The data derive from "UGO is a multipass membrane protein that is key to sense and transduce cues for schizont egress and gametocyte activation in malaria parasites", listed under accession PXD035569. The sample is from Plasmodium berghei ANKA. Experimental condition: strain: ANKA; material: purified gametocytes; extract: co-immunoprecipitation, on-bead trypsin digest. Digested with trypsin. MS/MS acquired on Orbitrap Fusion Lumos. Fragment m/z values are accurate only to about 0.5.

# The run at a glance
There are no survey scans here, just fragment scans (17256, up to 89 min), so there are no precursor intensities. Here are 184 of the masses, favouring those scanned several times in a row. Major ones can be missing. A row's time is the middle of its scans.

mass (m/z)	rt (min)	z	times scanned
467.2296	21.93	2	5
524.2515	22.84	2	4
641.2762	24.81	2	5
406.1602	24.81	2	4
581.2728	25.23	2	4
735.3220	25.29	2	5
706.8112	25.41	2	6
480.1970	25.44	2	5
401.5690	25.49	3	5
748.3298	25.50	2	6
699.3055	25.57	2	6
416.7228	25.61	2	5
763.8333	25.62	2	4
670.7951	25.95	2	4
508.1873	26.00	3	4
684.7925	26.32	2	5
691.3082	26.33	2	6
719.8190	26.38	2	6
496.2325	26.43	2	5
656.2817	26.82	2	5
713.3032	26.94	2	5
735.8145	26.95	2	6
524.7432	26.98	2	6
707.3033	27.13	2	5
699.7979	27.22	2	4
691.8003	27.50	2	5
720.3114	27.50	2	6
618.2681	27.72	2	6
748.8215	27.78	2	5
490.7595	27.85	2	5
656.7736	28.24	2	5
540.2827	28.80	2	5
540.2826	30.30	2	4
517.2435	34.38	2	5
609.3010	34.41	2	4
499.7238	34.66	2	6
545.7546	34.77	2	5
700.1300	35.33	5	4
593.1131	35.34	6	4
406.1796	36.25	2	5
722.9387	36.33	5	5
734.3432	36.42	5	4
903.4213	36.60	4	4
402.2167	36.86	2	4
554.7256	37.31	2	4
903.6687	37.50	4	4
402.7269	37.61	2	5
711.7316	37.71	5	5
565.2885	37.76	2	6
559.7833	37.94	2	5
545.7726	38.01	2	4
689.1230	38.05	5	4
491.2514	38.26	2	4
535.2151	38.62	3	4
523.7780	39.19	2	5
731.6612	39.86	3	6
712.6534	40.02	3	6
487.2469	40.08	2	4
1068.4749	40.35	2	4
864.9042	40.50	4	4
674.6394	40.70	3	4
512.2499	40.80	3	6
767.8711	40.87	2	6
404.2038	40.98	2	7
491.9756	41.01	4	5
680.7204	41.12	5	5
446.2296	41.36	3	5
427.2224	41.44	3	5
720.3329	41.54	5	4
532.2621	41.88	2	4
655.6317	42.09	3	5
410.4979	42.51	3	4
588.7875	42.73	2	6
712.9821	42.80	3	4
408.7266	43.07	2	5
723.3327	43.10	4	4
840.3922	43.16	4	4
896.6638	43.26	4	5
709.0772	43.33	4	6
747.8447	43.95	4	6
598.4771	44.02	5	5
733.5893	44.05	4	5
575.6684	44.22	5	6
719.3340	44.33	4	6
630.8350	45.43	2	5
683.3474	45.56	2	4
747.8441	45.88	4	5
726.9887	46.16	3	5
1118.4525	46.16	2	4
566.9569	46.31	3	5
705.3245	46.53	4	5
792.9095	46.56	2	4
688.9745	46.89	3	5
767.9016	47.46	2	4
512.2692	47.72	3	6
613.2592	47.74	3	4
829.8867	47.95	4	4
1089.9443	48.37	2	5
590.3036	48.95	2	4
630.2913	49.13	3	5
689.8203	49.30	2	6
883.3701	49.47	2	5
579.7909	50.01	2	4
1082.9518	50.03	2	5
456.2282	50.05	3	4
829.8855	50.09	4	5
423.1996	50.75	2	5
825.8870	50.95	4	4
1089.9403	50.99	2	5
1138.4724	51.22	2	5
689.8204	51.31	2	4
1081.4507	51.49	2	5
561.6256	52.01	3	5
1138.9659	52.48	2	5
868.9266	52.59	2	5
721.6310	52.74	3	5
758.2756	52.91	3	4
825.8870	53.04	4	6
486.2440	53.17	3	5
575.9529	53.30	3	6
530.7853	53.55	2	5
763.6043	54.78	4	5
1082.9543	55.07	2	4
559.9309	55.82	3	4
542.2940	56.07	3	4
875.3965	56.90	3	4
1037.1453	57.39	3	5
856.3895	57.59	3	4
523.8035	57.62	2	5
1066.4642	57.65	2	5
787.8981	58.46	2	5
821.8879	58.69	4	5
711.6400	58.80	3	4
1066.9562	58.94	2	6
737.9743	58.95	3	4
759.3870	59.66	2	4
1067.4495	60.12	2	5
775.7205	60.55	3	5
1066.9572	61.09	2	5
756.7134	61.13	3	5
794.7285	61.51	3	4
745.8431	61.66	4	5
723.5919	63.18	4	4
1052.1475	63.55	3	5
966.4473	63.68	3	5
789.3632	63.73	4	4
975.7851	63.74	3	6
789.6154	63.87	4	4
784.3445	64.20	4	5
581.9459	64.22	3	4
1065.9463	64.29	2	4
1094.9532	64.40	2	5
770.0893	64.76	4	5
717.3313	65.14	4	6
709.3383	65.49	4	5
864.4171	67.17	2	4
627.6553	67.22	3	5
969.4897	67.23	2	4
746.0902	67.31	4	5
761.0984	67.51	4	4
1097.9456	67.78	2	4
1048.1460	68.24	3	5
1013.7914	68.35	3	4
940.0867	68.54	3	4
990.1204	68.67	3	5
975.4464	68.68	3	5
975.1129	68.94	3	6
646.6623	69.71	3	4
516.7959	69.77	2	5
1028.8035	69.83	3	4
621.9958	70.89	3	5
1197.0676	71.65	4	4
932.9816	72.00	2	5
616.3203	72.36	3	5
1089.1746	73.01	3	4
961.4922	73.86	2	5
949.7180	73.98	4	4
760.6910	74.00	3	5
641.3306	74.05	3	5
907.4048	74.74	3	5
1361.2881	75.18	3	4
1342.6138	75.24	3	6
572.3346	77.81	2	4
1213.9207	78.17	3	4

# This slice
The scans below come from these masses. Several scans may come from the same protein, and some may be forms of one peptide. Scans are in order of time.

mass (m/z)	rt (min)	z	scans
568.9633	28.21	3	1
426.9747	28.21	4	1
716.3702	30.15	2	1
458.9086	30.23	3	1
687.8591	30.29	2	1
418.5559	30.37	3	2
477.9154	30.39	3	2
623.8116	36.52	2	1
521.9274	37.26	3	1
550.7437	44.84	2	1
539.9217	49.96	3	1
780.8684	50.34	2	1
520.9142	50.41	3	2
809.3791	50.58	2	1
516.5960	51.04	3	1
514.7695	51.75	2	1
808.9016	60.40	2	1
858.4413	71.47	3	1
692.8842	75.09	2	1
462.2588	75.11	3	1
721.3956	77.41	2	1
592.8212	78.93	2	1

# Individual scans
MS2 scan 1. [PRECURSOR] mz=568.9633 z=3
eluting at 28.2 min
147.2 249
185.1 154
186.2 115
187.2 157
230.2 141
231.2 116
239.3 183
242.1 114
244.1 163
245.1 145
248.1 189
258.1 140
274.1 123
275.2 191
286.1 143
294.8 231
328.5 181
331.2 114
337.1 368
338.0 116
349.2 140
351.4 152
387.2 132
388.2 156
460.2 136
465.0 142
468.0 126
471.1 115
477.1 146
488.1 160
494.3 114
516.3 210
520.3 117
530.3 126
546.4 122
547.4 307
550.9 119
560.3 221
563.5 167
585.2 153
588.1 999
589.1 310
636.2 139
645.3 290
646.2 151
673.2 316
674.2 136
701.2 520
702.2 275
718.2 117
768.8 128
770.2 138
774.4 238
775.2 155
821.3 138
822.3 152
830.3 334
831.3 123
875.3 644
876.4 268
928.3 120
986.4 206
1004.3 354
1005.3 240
Ion assignments: y2+ at 275.2; y3+ at 388.2; y4+ at 516.3; y5+ at 645.3; y6+ at 774.4; y7+ at 875.3; y8+ at 1004.3; b4+ at 460.2; b5+ at 588.1; b5++ at 294.8; b6+ at 701.2; b7+ at 830.3; y2-NH3+ at 258.1; a6+ at 673.2; b5+ M+1 at 589.1; y5+ M+1 at 646.2; b6+ M+1 at 702.2; y6+ M+1 at 775.2; b7+ M+1 at 831.3; y7+ M+1 at 876.4; y8+ M+1 at 1005.3
Potential peptides: {"SSREQIETEEQIKK": "high"}

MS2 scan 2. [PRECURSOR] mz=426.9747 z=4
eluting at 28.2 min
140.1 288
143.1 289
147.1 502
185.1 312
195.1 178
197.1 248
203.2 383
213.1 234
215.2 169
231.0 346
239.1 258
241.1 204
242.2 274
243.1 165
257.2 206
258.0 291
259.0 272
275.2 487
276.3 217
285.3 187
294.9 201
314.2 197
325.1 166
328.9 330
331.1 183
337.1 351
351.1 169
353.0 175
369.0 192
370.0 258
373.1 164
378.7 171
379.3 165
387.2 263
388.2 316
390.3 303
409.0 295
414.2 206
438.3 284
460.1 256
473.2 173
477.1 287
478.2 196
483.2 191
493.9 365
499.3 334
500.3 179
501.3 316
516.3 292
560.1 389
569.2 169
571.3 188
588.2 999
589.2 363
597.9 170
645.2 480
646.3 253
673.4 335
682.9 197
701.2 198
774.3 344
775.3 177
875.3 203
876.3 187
The same neutral mass as scan 1, at another charge and at about the same time. Recurring here: scan 1's b5+, b6+, y2+, y3+, y4+, y5+, y6+ and y7+.
Ion assignments: y1+ at 147.1; y2+ at 275.2; y3+ at 388.2; y4+ at 516.3; y5+ at 645.2; y6+ at 774.3; y7+ at 875.3; y7++ at 438.3; b3+ at 331.1; b4+ at 460.1; b5+ at 588.2; b6+ at 701.2; b6++ at 351.1; y2-H2O+ at 257.2; b5-NH3+ at 571.3; b5+ M+1 at 589.2; y5+ M+1 at 646.3; y6+ M+1 at 775.3
Potential peptides: {"SSREQIETEEQIKK": "high"}

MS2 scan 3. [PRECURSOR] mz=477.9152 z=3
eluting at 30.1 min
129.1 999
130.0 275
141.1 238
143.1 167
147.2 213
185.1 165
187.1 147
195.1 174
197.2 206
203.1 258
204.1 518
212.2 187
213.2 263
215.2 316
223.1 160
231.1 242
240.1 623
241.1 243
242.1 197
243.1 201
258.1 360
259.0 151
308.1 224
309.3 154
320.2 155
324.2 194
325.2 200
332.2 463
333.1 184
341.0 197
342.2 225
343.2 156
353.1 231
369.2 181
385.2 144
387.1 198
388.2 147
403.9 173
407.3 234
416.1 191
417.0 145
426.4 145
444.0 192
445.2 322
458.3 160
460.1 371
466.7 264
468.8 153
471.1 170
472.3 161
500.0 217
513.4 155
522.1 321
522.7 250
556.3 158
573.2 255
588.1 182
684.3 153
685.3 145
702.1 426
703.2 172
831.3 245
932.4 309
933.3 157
Ion assignments: y1+ at 204.1; y2+ at 332.2; y3+ at 445.2; y4+ at 573.2; y5+ at 702.1; y6+ at 831.3; y6++ at 416.1; y7+ at 932.4; y7++ at 466.7; y9++ at 588.1; b2+ at 258.1; b4+ at 500.0; y4-NH3+ at 556.3; b3-H2O+ at 353.1; y5+ M+1 at 703.2; y7+ M+1 at 933.3
Potential peptides: {"EQIETEEQIKK(cam)": "low", "EQIETEEQIK(cam)K": "very low"}
The doubt is over which residue is modified.

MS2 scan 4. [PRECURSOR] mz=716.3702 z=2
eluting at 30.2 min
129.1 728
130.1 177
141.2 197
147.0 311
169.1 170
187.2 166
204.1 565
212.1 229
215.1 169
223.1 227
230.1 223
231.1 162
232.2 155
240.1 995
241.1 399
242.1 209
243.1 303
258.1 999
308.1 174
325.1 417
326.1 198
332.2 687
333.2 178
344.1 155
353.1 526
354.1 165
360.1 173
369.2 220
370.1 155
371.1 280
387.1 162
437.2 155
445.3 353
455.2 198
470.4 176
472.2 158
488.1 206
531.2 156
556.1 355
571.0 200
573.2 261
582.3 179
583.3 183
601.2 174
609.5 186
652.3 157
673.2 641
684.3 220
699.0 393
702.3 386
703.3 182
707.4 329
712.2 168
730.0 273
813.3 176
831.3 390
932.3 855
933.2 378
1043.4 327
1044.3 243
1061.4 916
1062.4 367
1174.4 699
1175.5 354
Ion assignments: y1+ at 204.1; y2+ at 332.2; y3+ at 445.3; y4+ at 573.2; y5+ at 702.3; y6+ at 831.3; y7+ at 932.3; y8+ at 1061.4; y8++ at 531.2; y9+ at 1174.4; b2+ at 258.1; b3+ at 371.1; b5+ at 601.2; y5-H2O+ at 684.3; y6-H2O+ at 813.3; b2-H2O+ at 240.1; b3-H2O+ at 353.1; b6-H2O+ at 712.2; a2+ at 230.1; a4+ at 472.2; parent-H2O++ at 707.4; y5+ M+1 at 703.3; y7+ M+1 at 933.2; y8+ M+1 at 1062.4; y9+ M+1 at 1175.5
Potential peptides: {"EQIETEEQIKK(cam)": "low", "EQIETEEQIK(cam)K": "very low"}
The doubt is over which residue is modified.

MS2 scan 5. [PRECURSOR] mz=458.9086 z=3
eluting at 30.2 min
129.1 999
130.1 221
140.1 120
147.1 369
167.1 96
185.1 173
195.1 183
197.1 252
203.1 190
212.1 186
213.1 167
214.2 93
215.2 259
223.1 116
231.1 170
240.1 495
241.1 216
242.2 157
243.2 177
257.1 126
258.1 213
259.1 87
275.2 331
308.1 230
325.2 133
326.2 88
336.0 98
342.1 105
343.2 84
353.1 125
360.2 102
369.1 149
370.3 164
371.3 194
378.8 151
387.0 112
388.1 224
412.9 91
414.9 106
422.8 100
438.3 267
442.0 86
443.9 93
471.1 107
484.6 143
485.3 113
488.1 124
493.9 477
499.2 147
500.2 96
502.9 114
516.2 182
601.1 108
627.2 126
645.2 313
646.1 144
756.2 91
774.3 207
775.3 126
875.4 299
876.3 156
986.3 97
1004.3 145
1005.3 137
Against scan 1, this peptide measures about 330.16 Da lighter. The peaks in common include scan 1's y2+, y3+, y4+, y5+, y6+, y7+ and y8+.
Ion assignments: y1+ at 147.1; y2+ at 275.2; y3+ at 388.1; y4+ at 516.2; y5+ at 645.2; y6+ at 774.3; y7+ at 875.4; y7++ at 438.3; y8+ at 1004.3; y8++ at 502.9; b5+ at 601.1; y1-H2O+ at 129.1; y2-H2O+ at 257.1; y4-NH3+ at 499.2; b2-H2O+ at 240.1; b3-H2O+ at 353.1; b2+ or y2-NH3+ at 258.1; b8++ or y8-H2O++ at 493.9; y5+ M+1 at 646.1; y6+ M+1 at 775.3; y7+ M+1 at 876.3
Potential peptides: {"EQIETEEQIKK": "high"}

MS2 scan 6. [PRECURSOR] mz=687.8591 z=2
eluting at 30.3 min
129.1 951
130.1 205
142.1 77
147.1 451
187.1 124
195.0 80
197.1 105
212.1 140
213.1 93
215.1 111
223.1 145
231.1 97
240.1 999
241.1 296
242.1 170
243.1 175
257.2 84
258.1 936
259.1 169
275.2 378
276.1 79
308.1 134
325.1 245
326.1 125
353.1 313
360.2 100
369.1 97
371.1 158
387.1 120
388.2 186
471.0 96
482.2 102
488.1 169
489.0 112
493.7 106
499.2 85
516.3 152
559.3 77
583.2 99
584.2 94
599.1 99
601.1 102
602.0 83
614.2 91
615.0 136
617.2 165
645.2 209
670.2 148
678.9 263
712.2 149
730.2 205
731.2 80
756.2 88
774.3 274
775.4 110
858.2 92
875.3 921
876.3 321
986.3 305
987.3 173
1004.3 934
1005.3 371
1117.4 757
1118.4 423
Same neutral mass as scan 5, at another charge and at about the same time. Shared peaks include that scan's y1+, y2+, y3+, y4+, y5+, y6+, y7+ and y8+.
Ion assignments: y1+ at 147.1; y2+ at 275.2; y3+ at 388.2; y4+ at 516.3; y5+ at 645.2; y6+ at 774.3; y7+ at 875.3; y8+ at 1004.3; y9+ at 1117.4; y9++ at 559.3; b2+ at 258.1; b3+ at 371.1; b5+ at 601.1; b6+ at 730.2; y1-H2O+ at 129.1; y2-H2O+ at 257.2; y4-NH3+ at 499.2; y6-H2O+ at 756.2; b2-H2O+ at 240.1; b3-H2O+ at 353.1; b4-H2O+ at 482.2; b5-H2O+ at 583.2; b6-H2O+ at 712.2; parent-H2O++ at 678.9; b6+ M+1 at 731.2; y6+ M+1 at 775.4; y7+ M+1 at 876.3; y8+ M+1 at 1005.3; y9+ M+1 at 1118.4
Potential peptides: {"EQIETEEQIKK": "high"}

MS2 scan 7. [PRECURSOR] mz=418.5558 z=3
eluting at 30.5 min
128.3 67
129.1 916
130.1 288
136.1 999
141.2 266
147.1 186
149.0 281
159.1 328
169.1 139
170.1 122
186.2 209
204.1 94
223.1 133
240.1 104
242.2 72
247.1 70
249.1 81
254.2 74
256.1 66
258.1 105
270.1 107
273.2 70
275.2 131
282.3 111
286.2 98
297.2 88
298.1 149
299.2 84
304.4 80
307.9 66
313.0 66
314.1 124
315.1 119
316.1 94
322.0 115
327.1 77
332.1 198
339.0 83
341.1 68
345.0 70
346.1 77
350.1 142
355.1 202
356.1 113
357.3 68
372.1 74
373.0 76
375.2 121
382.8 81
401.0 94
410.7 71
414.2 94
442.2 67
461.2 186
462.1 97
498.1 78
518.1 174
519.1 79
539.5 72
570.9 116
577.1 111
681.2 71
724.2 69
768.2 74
Ion assignments: y1+ at 147.1; y2+ at 332.1; y3+ at 518.1; y4+ at 681.2; y4++ at 341.1; y6++ at 442.2; y8++ at 570.9; b2+ at 242.2; b3++ at 186.2; y1-H2O+ at 129.1; y2-H2O+ at 314.1; immonium Y at 136.1; immonium W at 159.1; y3+ M+1 at 519.1
Potential peptides: {"LKEDSYWK(cam)K": "low", "LK(cam)EDSYWKK": "very low", "LKED(cam)SYWKK": "very low", "(cam)-LKEDSYWKK": "very low"}
The doubt is over which residue is modified.

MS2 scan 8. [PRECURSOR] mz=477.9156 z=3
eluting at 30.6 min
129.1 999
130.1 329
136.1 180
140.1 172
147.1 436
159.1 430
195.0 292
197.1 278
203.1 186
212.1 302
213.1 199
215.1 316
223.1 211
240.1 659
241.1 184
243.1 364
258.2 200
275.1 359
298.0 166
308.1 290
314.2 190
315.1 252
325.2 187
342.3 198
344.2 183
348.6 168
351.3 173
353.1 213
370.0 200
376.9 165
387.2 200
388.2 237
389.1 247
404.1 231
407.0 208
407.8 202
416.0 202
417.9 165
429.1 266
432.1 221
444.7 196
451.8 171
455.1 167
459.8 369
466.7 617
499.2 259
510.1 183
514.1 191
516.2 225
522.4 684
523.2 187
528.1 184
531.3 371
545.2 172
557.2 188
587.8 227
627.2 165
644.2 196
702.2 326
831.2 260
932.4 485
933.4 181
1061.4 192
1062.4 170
Ion assignments: nothing assigned
Potential peptides: no reliable match

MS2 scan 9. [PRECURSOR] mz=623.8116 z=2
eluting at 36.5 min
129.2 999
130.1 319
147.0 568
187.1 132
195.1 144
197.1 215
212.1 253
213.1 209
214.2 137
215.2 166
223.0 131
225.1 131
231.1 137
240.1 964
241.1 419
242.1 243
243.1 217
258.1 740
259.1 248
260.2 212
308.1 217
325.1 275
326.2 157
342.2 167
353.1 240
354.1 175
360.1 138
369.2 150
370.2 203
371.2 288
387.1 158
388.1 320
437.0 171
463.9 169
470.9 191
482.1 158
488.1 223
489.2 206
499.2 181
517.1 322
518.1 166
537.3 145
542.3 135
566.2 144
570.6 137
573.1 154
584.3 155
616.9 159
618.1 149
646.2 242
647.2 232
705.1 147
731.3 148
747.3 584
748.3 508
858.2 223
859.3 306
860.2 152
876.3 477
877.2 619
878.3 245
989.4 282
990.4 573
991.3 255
Compared with scan 6, this peptide measures about 128.10 Da lighter. Shared peaks include that scan's b2+ and y1+. Moved by the same mass: scan 6's y4+ to 388.1 (y3+ here), y5+ to 517.1 (y4+ here), y6+ to 646.2 (y5+ here), y7+ to 747.3 (y6+ here), y8+ to 876.3 (y7+ here).
Ion assignments: y1+ at 147.0; y3+ at 388.1; y4+ at 517.1; y5+ at 646.2; y6+ at 747.3; y7+ at 876.3; y8+ at 989.4; b2+ at 258.1; b7+ at 859.3; y3-H2O+ at 370.2; y4-H2O+ at 499.2; b3-H2O+ at 353.1; b4-H2O+ at 482.1; b3+ or y3-NH3+ at 371.2; b7+ M+1 at 860.2
Potential peptides: {"EQIETEEQIK": "high"}

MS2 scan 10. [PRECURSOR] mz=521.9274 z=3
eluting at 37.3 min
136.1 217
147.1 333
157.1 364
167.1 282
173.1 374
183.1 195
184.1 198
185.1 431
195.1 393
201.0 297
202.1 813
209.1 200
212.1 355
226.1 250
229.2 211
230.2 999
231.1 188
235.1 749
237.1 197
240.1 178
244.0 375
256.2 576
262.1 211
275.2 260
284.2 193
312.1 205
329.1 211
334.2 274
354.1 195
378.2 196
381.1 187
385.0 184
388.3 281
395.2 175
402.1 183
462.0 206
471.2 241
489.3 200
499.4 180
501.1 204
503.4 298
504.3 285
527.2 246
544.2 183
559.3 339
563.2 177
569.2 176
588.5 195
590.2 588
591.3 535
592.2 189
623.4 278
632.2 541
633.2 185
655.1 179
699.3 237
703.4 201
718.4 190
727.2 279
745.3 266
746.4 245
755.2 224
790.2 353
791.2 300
Ion assignments: y1+ at 147.1; y2+ at 275.2; y3+ at 388.3; y4+ at 503.4; b2+ at 202.1; b2-H2O+ at 184.1; y10++ or y5+ at 632.2
Potential peptides: {"SNVEQNM(ox)IEDLKK": "high"}

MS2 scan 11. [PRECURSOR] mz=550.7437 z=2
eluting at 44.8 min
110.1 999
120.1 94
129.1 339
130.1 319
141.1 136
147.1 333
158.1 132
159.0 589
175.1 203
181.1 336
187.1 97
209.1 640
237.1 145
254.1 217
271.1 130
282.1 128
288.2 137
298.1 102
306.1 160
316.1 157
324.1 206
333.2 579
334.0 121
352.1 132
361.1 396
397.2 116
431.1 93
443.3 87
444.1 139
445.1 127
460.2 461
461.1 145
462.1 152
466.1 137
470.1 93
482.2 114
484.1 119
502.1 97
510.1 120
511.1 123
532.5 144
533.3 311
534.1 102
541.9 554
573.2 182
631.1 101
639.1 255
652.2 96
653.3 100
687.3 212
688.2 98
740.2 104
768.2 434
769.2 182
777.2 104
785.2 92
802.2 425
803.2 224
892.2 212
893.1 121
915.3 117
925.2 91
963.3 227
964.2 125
Ion assignments: y1+ at 147.1; y2+ at 333.2; y3+ at 462.1; y5+ at 777.2; y6+ at 892.2; y7+ at 963.3; b2+ at 209.1; b3+ at 324.1; b4+ at 510.1; b5+ at 639.1; b6+ at 768.2; y1-H2O+ at 129.1; y2-NH3+ at 316.1; y3-H2O+ at 444.1; y4-H2O+ at 573.2; b3-H2O+ at 306.1; a2+ at 181.1; y7++ or a4+ at 482.2; parent-H2O++ at 541.9; immonium W at 159.0; b6+ M+1 at 769.2; y6+ M+1 at 893.1; y7+ M+1 at 964.2
Potential peptides: {"HADWEEWK": "high"}

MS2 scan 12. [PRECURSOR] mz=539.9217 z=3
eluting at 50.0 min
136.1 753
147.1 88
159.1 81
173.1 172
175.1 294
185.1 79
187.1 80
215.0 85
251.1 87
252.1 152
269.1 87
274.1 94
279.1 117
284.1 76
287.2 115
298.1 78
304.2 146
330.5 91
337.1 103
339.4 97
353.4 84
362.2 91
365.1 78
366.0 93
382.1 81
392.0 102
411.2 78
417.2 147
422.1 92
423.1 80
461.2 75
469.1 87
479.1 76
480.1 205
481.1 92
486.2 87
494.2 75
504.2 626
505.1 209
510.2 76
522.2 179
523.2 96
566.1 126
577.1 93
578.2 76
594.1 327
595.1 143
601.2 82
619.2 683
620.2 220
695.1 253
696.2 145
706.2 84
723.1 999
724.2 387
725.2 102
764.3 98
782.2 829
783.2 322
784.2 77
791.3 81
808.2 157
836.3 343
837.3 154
Ion assignments: y1+ at 175.1; y2+ at 304.2; y3+ at 417.2; y4+ at 504.2; y5+ at 619.2; y6+ at 782.2; b3+ at 365.1; b4+ at 480.1; b5+ at 594.1; b5++ at 298.1; b6+ at 723.1; b6++ at 362.2; b7+ at 836.3; y4-H2O+ at 486.2; b5-NH3+ at 577.1; a3+ at 337.1; b10++ or y5-H2O+ at 601.2; immonium Y at 136.1; y4+ M+1 at 505.1; b5+ M+1 at 595.1; y5+ M+1 at 620.2; b6+ M+1 at 724.2; y6+ M+1 at 783.2; b7+ M+1 at 837.3
Potential peptides: {"GH(cam)IDNELYDSIER": "low", "(cam)-GHIDNELYDSIER": "very low"}
The doubt is over which residue is modified.

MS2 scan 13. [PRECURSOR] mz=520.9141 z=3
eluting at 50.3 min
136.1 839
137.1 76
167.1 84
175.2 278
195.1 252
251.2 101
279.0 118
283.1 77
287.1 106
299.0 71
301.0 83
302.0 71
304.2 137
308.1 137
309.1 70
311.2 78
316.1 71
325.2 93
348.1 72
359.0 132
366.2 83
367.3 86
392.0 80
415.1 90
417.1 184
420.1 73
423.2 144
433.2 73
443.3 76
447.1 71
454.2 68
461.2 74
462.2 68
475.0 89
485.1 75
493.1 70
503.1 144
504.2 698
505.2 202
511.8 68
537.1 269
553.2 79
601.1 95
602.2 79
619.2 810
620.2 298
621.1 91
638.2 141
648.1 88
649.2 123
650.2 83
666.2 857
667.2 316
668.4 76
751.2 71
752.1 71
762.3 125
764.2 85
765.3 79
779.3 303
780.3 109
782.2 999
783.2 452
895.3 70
Ion assignments: y1+ at 175.2; y2+ at 304.2; y3+ at 417.1; y4+ at 504.2; y5+ at 619.2; y6+ at 782.2; y6++ at 392.0; y7+ at 895.3; b2+ at 195.1; b3+ at 308.1; b4+ at 423.2; b5+ at 537.1; b6+ at 666.2; b7+ at 779.3; b6-NH3+ at 649.2; b7-NH3+ at 762.3; a2+ at 167.1; immonium Y at 136.1; y4+ M+1 at 505.2; y5+ M+1 at 620.2; b6+ M+1 at 667.2; b7+ M+1 at 780.3; y6+ M+1 at 783.2
Potential peptides: {"GHIDNELYDSIER": "high"}

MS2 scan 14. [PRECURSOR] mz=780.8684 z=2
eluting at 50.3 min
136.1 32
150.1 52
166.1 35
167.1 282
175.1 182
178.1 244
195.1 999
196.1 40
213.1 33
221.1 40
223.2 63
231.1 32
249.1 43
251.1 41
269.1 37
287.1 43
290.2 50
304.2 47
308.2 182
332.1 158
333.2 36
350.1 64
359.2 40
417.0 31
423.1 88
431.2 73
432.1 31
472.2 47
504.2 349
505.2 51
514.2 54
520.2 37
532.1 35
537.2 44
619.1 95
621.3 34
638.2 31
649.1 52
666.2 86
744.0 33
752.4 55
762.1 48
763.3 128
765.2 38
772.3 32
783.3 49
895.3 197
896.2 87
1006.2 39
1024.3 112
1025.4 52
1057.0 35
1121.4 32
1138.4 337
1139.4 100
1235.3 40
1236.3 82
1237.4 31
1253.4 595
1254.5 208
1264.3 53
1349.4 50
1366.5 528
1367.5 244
Same neutral mass as scan 13, in a different charge state and at about the same time. Recurring here: scan 13's b5+, b6+, y1+, y2+, y3+, y4+, y5+ and y7+.
Ion assignments: y1+ at 175.1; y2+ at 304.2; y3+ at 417.0; y4+ at 504.2; y5+ at 619.1; y7+ at 895.3; y8+ at 1024.3; y9+ at 1138.4; y10+ at 1253.4; y11+ at 1366.5; y12++ at 752.4; b2+ at 195.1; b3+ at 308.2; b4+ at 423.1; b5+ at 537.2; b6+ at 666.2; y2-NH3+ at 287.1; y6-NH3+ at 765.2; y8-H2O+ at 1006.2; y9-NH3+ at 1121.4; y10-NH3+ at 1236.3; y11-NH3+ at 1349.4; b3-H2O+ at 290.2; b5-NH3+ at 520.2; b6-NH3+ at 649.1; b7-NH3+ at 762.1; a2+ at 167.1; a6+ at 638.2; immonium Y at 136.1; y4+ M+1 at 505.2; y7+ M+1 at 896.2; y8+ M+1 at 1025.4; y9+ M+1 at 1139.4; y10-NH3+ M+1 at 1237.4; y10+ M+1 at 1254.5; y11+ M+1 at 1367.5
Potential peptides: {"GHIDNELYDSIER": "high"}

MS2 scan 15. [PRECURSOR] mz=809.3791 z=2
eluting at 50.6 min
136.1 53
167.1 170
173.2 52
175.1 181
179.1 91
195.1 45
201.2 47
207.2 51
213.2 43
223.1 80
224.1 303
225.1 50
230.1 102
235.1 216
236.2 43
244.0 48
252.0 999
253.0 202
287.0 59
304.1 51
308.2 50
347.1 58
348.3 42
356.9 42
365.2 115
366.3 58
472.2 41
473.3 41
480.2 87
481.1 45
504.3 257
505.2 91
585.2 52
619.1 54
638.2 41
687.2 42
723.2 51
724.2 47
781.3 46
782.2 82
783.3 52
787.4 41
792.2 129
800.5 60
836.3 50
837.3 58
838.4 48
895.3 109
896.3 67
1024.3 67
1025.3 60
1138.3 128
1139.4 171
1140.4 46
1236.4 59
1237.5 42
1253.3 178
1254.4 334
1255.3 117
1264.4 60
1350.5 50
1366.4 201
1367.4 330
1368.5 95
Ion assignments: y1+ at 175.1; y2+ at 304.1; y4+ at 504.3; y5+ at 619.1; y6+ at 782.2; y7+ at 895.3; y8+ at 1024.3; y9+ at 1138.3; y10+ at 1253.3; y11+ at 1366.4; b2+ at 252.0; b3+ at 365.2; b4+ at 480.2; b6+ at 723.2; b7+ at 836.3; y2-NH3+ at 287.0; y10-NH3+ at 1236.4; b3-H2O+ at 347.1; a2+ at 224.1; parent-H2O++ at 800.5; immonium Y at 136.1; y4+ M+1 at 505.2; y6+ M+1 at 783.3; y7+ M+1 at 896.3; y10-NH3+ M+1 at 1237.5
Potential peptides: {"GH(cam)IDNELYDSIER": "low", "(cam)-GHIDNELYDSIER": "very low"}
The doubt is over which residue is modified.

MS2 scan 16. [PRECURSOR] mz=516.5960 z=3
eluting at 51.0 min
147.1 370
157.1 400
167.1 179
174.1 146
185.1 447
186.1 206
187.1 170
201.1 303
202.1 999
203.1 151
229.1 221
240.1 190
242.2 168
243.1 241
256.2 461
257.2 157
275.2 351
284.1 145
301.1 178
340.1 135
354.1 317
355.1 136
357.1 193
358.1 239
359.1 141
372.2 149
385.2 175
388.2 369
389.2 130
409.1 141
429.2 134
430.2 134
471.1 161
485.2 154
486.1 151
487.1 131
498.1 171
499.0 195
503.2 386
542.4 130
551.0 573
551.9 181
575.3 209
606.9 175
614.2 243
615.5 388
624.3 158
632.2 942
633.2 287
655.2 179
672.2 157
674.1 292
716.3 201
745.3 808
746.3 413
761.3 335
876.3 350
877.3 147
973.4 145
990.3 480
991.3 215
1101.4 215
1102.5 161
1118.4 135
Against scan 10, the neutral mass is about 15.99 Da lighter. Shared peaks include scan 10's b2+, y1+, y2+, y3+ and y4+.
Ion assignments: y1+ at 147.1; y2+ at 275.2; y3+ at 388.2; y4+ at 503.2; y5+ at 632.2; y6+ at 745.3; y7+ at 876.3; y8+ at 990.3; y9+ at 1118.4; y10++ at 624.3; y11++ at 674.1; b2+ at 202.1; b3+ at 301.1; b6+ at 672.2; y4-H2O+ at 485.2; y5-H2O+ at 614.2; b3-NH3+ at 284.1; a2+ at 174.1; y3+ M+1 at 389.2; y5+ M+1 at 633.2; y6+ M+1 at 746.3; y7+ M+1 at 877.3; y8+ M+1 at 991.3
Potential peptides: {"SNVEQNMIEDLKK": "high"}

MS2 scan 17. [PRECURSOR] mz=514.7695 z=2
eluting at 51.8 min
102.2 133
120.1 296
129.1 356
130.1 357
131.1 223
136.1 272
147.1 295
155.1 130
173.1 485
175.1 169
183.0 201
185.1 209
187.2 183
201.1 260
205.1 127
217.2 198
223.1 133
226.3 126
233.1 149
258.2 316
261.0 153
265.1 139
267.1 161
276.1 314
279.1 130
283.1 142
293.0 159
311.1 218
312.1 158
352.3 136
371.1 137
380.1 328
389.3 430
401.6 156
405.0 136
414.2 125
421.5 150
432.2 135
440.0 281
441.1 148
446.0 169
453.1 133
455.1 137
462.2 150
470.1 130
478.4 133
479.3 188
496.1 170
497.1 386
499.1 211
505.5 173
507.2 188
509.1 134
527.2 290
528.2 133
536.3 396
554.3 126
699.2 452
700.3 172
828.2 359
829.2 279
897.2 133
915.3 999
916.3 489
Ion assignments: y1+ at 147.1; y2+ at 276.1; y3+ at 389.3; y4+ at 536.3; y5+ at 699.2; y6+ at 828.2; y7+ at 915.3; b2+ at 201.1; y1-H2O+ at 129.1; b2-H2O+ at 183.0; a2+ at 173.1; immonium F at 120.1; immonium Y at 136.1; y5+ M+1 at 700.3; y7+ M+1 at 916.3
Potential peptides: {"ISEYFIEK": "high"}

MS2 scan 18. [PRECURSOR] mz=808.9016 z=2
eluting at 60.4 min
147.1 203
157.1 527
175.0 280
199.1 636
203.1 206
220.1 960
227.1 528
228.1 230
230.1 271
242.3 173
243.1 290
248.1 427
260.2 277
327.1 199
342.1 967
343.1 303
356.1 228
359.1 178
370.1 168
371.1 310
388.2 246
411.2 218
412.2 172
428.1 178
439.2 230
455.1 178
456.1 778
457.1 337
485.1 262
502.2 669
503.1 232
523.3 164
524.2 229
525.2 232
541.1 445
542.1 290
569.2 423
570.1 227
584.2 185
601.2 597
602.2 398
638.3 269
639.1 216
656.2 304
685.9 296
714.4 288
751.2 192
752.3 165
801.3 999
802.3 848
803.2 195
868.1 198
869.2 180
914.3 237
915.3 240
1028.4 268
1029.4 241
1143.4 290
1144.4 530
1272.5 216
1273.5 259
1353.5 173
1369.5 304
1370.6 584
Ion assignments: y1+ at 147.1; y2+ at 260.2; y3+ at 388.2; y4+ at 502.2; y5+ at 601.2; y6+ at 714.4; y7+ at 801.3; y8+ at 914.3; y9+ at 1028.4; y10+ at 1143.4; y11+ at 1272.5; y12+ at 1369.5; b2+ at 248.1; y2-NH3+ at 243.1; y3-H2O+ at 370.1; y4-NH3+ at 485.1; y5-NH3+ at 584.2; b2-H2O+ at 230.1; b3-H2O+ at 327.1; b4-H2O+ at 456.1; a2+ at 220.1; y4+ M+1 at 503.1
Potential peptides: {"C(cam)SPEDNISIVNQLK": "high"}

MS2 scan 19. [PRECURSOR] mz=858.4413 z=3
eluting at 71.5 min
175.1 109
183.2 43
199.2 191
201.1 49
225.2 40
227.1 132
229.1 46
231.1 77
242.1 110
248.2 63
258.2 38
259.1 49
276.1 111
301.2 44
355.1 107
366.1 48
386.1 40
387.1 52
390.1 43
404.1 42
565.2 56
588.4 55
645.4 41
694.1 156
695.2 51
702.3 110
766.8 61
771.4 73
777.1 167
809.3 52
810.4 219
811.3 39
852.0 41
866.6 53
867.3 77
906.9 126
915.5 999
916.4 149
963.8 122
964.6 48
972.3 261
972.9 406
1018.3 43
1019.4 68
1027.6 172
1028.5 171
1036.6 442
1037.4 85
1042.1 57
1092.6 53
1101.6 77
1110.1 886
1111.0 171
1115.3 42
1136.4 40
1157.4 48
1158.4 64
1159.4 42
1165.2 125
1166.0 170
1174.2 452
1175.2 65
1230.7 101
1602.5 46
Ion assignments: y1+ at 175.1; y4+ at 565.2; y5+ at 694.1; y6+ at 809.3; y9++ at 588.4; y10++ at 645.4; y11++ at 702.3; y12++ at 766.8; y13++ at 810.4; y15++ at 915.5; y16++ at 972.9; y17++ at 1036.6; y18++ at 1110.1; y19++ at 1174.2; y20++ at 1230.7; b2+ at 227.1; b3+ at 355.1; y17-H2O++ at 1027.6; y19-H2O++ at 1165.2; y19-H2O+++ at 777.1; a2+ at 199.2; y15-NH3++ or y15-H2O++ at 906.9; y16-H2O++ or y16-NH3++ at 963.8; y5+ M+1 at 695.2
Potential peptides: {"ILQFQNPLSENNPLRDENYLR": "high"}

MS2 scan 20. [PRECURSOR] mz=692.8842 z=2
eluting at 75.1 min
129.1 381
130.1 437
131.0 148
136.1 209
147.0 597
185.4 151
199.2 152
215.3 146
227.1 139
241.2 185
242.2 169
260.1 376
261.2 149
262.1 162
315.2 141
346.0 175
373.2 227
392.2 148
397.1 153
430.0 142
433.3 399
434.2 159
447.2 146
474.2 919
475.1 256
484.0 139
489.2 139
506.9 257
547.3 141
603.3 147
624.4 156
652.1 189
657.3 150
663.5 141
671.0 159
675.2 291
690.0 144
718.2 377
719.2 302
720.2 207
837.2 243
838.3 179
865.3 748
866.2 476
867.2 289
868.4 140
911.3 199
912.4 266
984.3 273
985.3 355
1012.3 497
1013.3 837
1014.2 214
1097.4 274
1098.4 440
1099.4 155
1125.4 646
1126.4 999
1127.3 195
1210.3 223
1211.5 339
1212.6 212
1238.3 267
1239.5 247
Ion assignments: y1+ at 147.0; y2+ at 260.1; y3+ at 373.2; y7+ at 911.3; b4+ at 474.2; b6+ at 718.2; b7+ at 865.3; b7++ at 433.3; b8+ at 1012.3; b8++ at 506.9; b9+ at 1125.4; y1-H2O+ at 129.1; b2-NH3+ at 241.2; b4+ M+1 at 475.1; b7+ M+1 at 866.2
Potential peptides: {"TRTDPFFFLIK": "high"}

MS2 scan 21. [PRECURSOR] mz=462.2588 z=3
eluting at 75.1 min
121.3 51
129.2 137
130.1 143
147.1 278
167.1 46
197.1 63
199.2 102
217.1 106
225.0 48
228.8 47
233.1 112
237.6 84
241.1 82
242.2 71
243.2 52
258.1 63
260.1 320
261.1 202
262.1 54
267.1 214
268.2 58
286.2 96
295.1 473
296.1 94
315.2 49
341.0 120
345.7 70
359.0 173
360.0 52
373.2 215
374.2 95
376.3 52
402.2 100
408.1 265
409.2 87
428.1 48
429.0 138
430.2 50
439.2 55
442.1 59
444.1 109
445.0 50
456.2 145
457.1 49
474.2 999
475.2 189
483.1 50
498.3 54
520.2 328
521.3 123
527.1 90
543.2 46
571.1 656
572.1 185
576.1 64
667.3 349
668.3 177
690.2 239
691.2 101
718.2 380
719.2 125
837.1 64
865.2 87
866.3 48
The same neutral mass as scan 20, in a different charge state and at about the same time. Shared peaks include that scan's b4+, b6+, b7+, y1+, y2+ and y3+.
Ion assignments: y1+ at 147.1; y2+ at 260.1; y3+ at 373.2; y4+ at 520.2; y5+ at 667.3; y6++ at 408.1; b2+ at 258.1; b3+ at 359.0; b4+ at 474.2; b4++ at 237.6; b5+ at 571.1; b5++ at 286.2; b6+ at 718.2; b7+ at 865.2; b3-H2O+ at 341.0; b3+ M+1 at 360.0; b4+ M+1 at 475.2; y4+ M+1 at 521.3; b5+ M+1 at 572.1; y5+ M+1 at 668.3; b6+ M+1 at 719.2; b7+ M+1 at 866.3
Potential peptides: {"TRTDPFFFLIK": "high"}

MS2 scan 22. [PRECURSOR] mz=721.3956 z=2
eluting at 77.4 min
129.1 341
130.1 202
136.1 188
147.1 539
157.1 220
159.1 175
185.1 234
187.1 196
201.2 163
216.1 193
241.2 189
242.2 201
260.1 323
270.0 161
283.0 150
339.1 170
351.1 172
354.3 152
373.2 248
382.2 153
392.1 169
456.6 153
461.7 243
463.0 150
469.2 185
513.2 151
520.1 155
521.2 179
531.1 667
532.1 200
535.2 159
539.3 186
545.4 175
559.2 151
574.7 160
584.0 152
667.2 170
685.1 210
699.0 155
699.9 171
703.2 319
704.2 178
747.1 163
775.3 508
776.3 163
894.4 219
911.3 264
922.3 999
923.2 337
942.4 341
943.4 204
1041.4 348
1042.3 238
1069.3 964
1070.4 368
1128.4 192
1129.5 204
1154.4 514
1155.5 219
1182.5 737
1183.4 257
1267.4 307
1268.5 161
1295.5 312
Relative to scan 21, the neutral mass is about 57.02 Da heavier. The peaks in common include scan 21's y1+, y2+, y3+, y4+ and y5+. Moved by the same mass: that scan's b4+ to 531.1, b6+ to 775.3, b7+ to 922.3.
Ion assignments: y1+ at 147.1; y2+ at 260.1; y3+ at 373.2; y4+ at 520.1; y5+ at 667.2; y7+ at 911.3; b1+ at 159.1; b4+ at 531.1; b6+ at 775.3; b7+ at 922.3; b7++ at 461.7; b8+ at 1069.3; b9+ at 1182.5; b10+ at 1295.5; y1-H2O+ at 129.1; y2-H2O+ at 242.2; b4-H2O+ at 513.2; y7-NH3+ or a7+ at 894.4; b4+ M+1 at 532.1; b6+ M+1 at 776.3; b7+ M+1 at 923.2; b8+ M+1 at 1070.4; b9+ M+1 at 1183.4
Potential peptides: {"(cam)-TRTDPFFFLIK": "medium", "TRTD(cam)PFFFLIK": "very low"}
The doubt is over which residue is modified.

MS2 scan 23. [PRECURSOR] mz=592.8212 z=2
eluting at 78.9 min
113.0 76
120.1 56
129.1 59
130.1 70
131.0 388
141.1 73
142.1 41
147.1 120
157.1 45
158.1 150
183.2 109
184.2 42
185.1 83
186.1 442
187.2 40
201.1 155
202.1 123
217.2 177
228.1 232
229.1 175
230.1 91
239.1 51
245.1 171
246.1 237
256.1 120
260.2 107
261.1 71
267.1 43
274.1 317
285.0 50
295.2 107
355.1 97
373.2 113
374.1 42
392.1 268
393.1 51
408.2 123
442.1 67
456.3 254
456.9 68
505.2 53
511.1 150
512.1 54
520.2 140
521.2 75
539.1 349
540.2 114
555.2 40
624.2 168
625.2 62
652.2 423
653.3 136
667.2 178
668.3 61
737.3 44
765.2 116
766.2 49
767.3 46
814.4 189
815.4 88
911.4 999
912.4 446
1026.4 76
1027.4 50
Compared with scan 20, this peptide measures about 200.13 Da lighter. Shared peaks include that scan's y1+, y2+, y3+ and y7+. Moved by the same mass: scan 20's b4+ to 274.1 (b2+ here).
Ion assignments: y1+ at 147.1; y2+ at 260.2; y3+ at 373.2; y4+ at 520.2; y5+ at 667.2; y6+ at 814.4; y7+ at 911.4; y7++ at 456.3; y8+ at 1026.4; b2+ at 274.1; y1-H2O+ at 129.1; y1-NH3+ at 130.1; y3-H2O+ at 355.1; b2-H2O+ at 256.1; a1+ at 131.0; a2+ at 246.1; immonium F at 120.1; y5+ M+1 at 668.3; y6+ M+1 at 815.4; y7+ M+1 at 912.4; y8+ M+1 at 1027.4
Potential peptides: {"(cam)-TDPFFFLIK": "medium", "TD(cam)PFFFLIK": "very low"}
The doubt is over which residue is modified.

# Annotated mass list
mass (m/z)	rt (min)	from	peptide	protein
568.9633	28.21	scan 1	SSREQIETEEQIKK	Tryptophan-rich protein (A0A509AJW4)
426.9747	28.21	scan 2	SSREQIETEEQIKK	Tryptophan-rich protein (A0A509AJW4)
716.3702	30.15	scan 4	EQIETEEQIKK(cam) (uncertain)	Tryptophan-rich protein (A0A509AJW4), if the peptide is right
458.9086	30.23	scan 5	EQIETEEQIKK	Tryptophan-rich protein (A0A509AJW4)
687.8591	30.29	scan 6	EQIETEEQIKK	Tryptophan-rich protein (A0A509AJW4)
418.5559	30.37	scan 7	LKEDSYWK(cam)K (only a guess)	Tryptophan-rich protein (A0A509AJW4), if the peptide is right
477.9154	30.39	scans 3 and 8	EQIETEEQIKK(cam) (uncertain)	Tryptophan-rich protein (A0A509AJW4), if the peptide is right
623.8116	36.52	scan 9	EQIETEEQIK	Tryptophan-rich protein (A0A509AJW4)
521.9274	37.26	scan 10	SNVEQNM(ox)IEDLKK	Tryptophan-rich protein (A0A509AJW4)
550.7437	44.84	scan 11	HADWEEWK	Tryptophan-rich protein (A0A509AJW4)
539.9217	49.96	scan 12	GH(cam)IDNELYDSIER (only a guess)	Tryptophan-rich protein (A0A509AJW4), if the peptide is right
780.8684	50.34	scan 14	GHIDNELYDSIER	Tryptophan-rich protein (A0A509AJW4)
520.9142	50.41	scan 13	GHIDNELYDSIER	Tryptophan-rich protein (A0A509AJW4)
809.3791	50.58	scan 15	GH(cam)IDNELYDSIER (only a guess)	Tryptophan-rich protein (A0A509AJW4), if the peptide is right
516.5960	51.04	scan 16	SNVEQNMIEDLKK	Tryptophan-rich protein (A0A509AJW4)
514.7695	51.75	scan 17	ISEYFIEK	Merozoite surface protein 8 (A0A509ANJ5)
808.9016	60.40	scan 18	C(cam)SPEDNISIVNQLK	Tryptophan-rich protein (A0A509AJW4)
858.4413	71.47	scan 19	ILQFQNPLSENNPLRDENYLR	Tryptophan-rich protein (A0A509AJW4)
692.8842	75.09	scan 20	TRTDPFFFLIK	Tryptophan-rich protein (A0A509AJW4)
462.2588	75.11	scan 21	TRTDPFFFLIK	Tryptophan-rich protein (A0A509AJW4)
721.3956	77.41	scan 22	(cam)-TRTDPFFFLIK (uncertain)	Tryptophan-rich protein (A0A509AJW4), if the peptide is right
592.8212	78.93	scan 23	(cam)-TDPFFFLIK (site uncertain)	Tryptophan-rich protein (A0A509AJW4)

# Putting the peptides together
- Scans 1, 2, 5, 6, 9, 10, 11, 13, 14, 16, 18, 19, 20, 21 and 23: 10 peptides of Tryptophan-rich protein (PBANKA_0623300, A0A509AJW4). These scans cover residues 51-71, 113-126, 178-217, 266-276 and 309-316 of its 342 residues. Scans 3, 4, 7, 12, 15 and 22 may belong here too.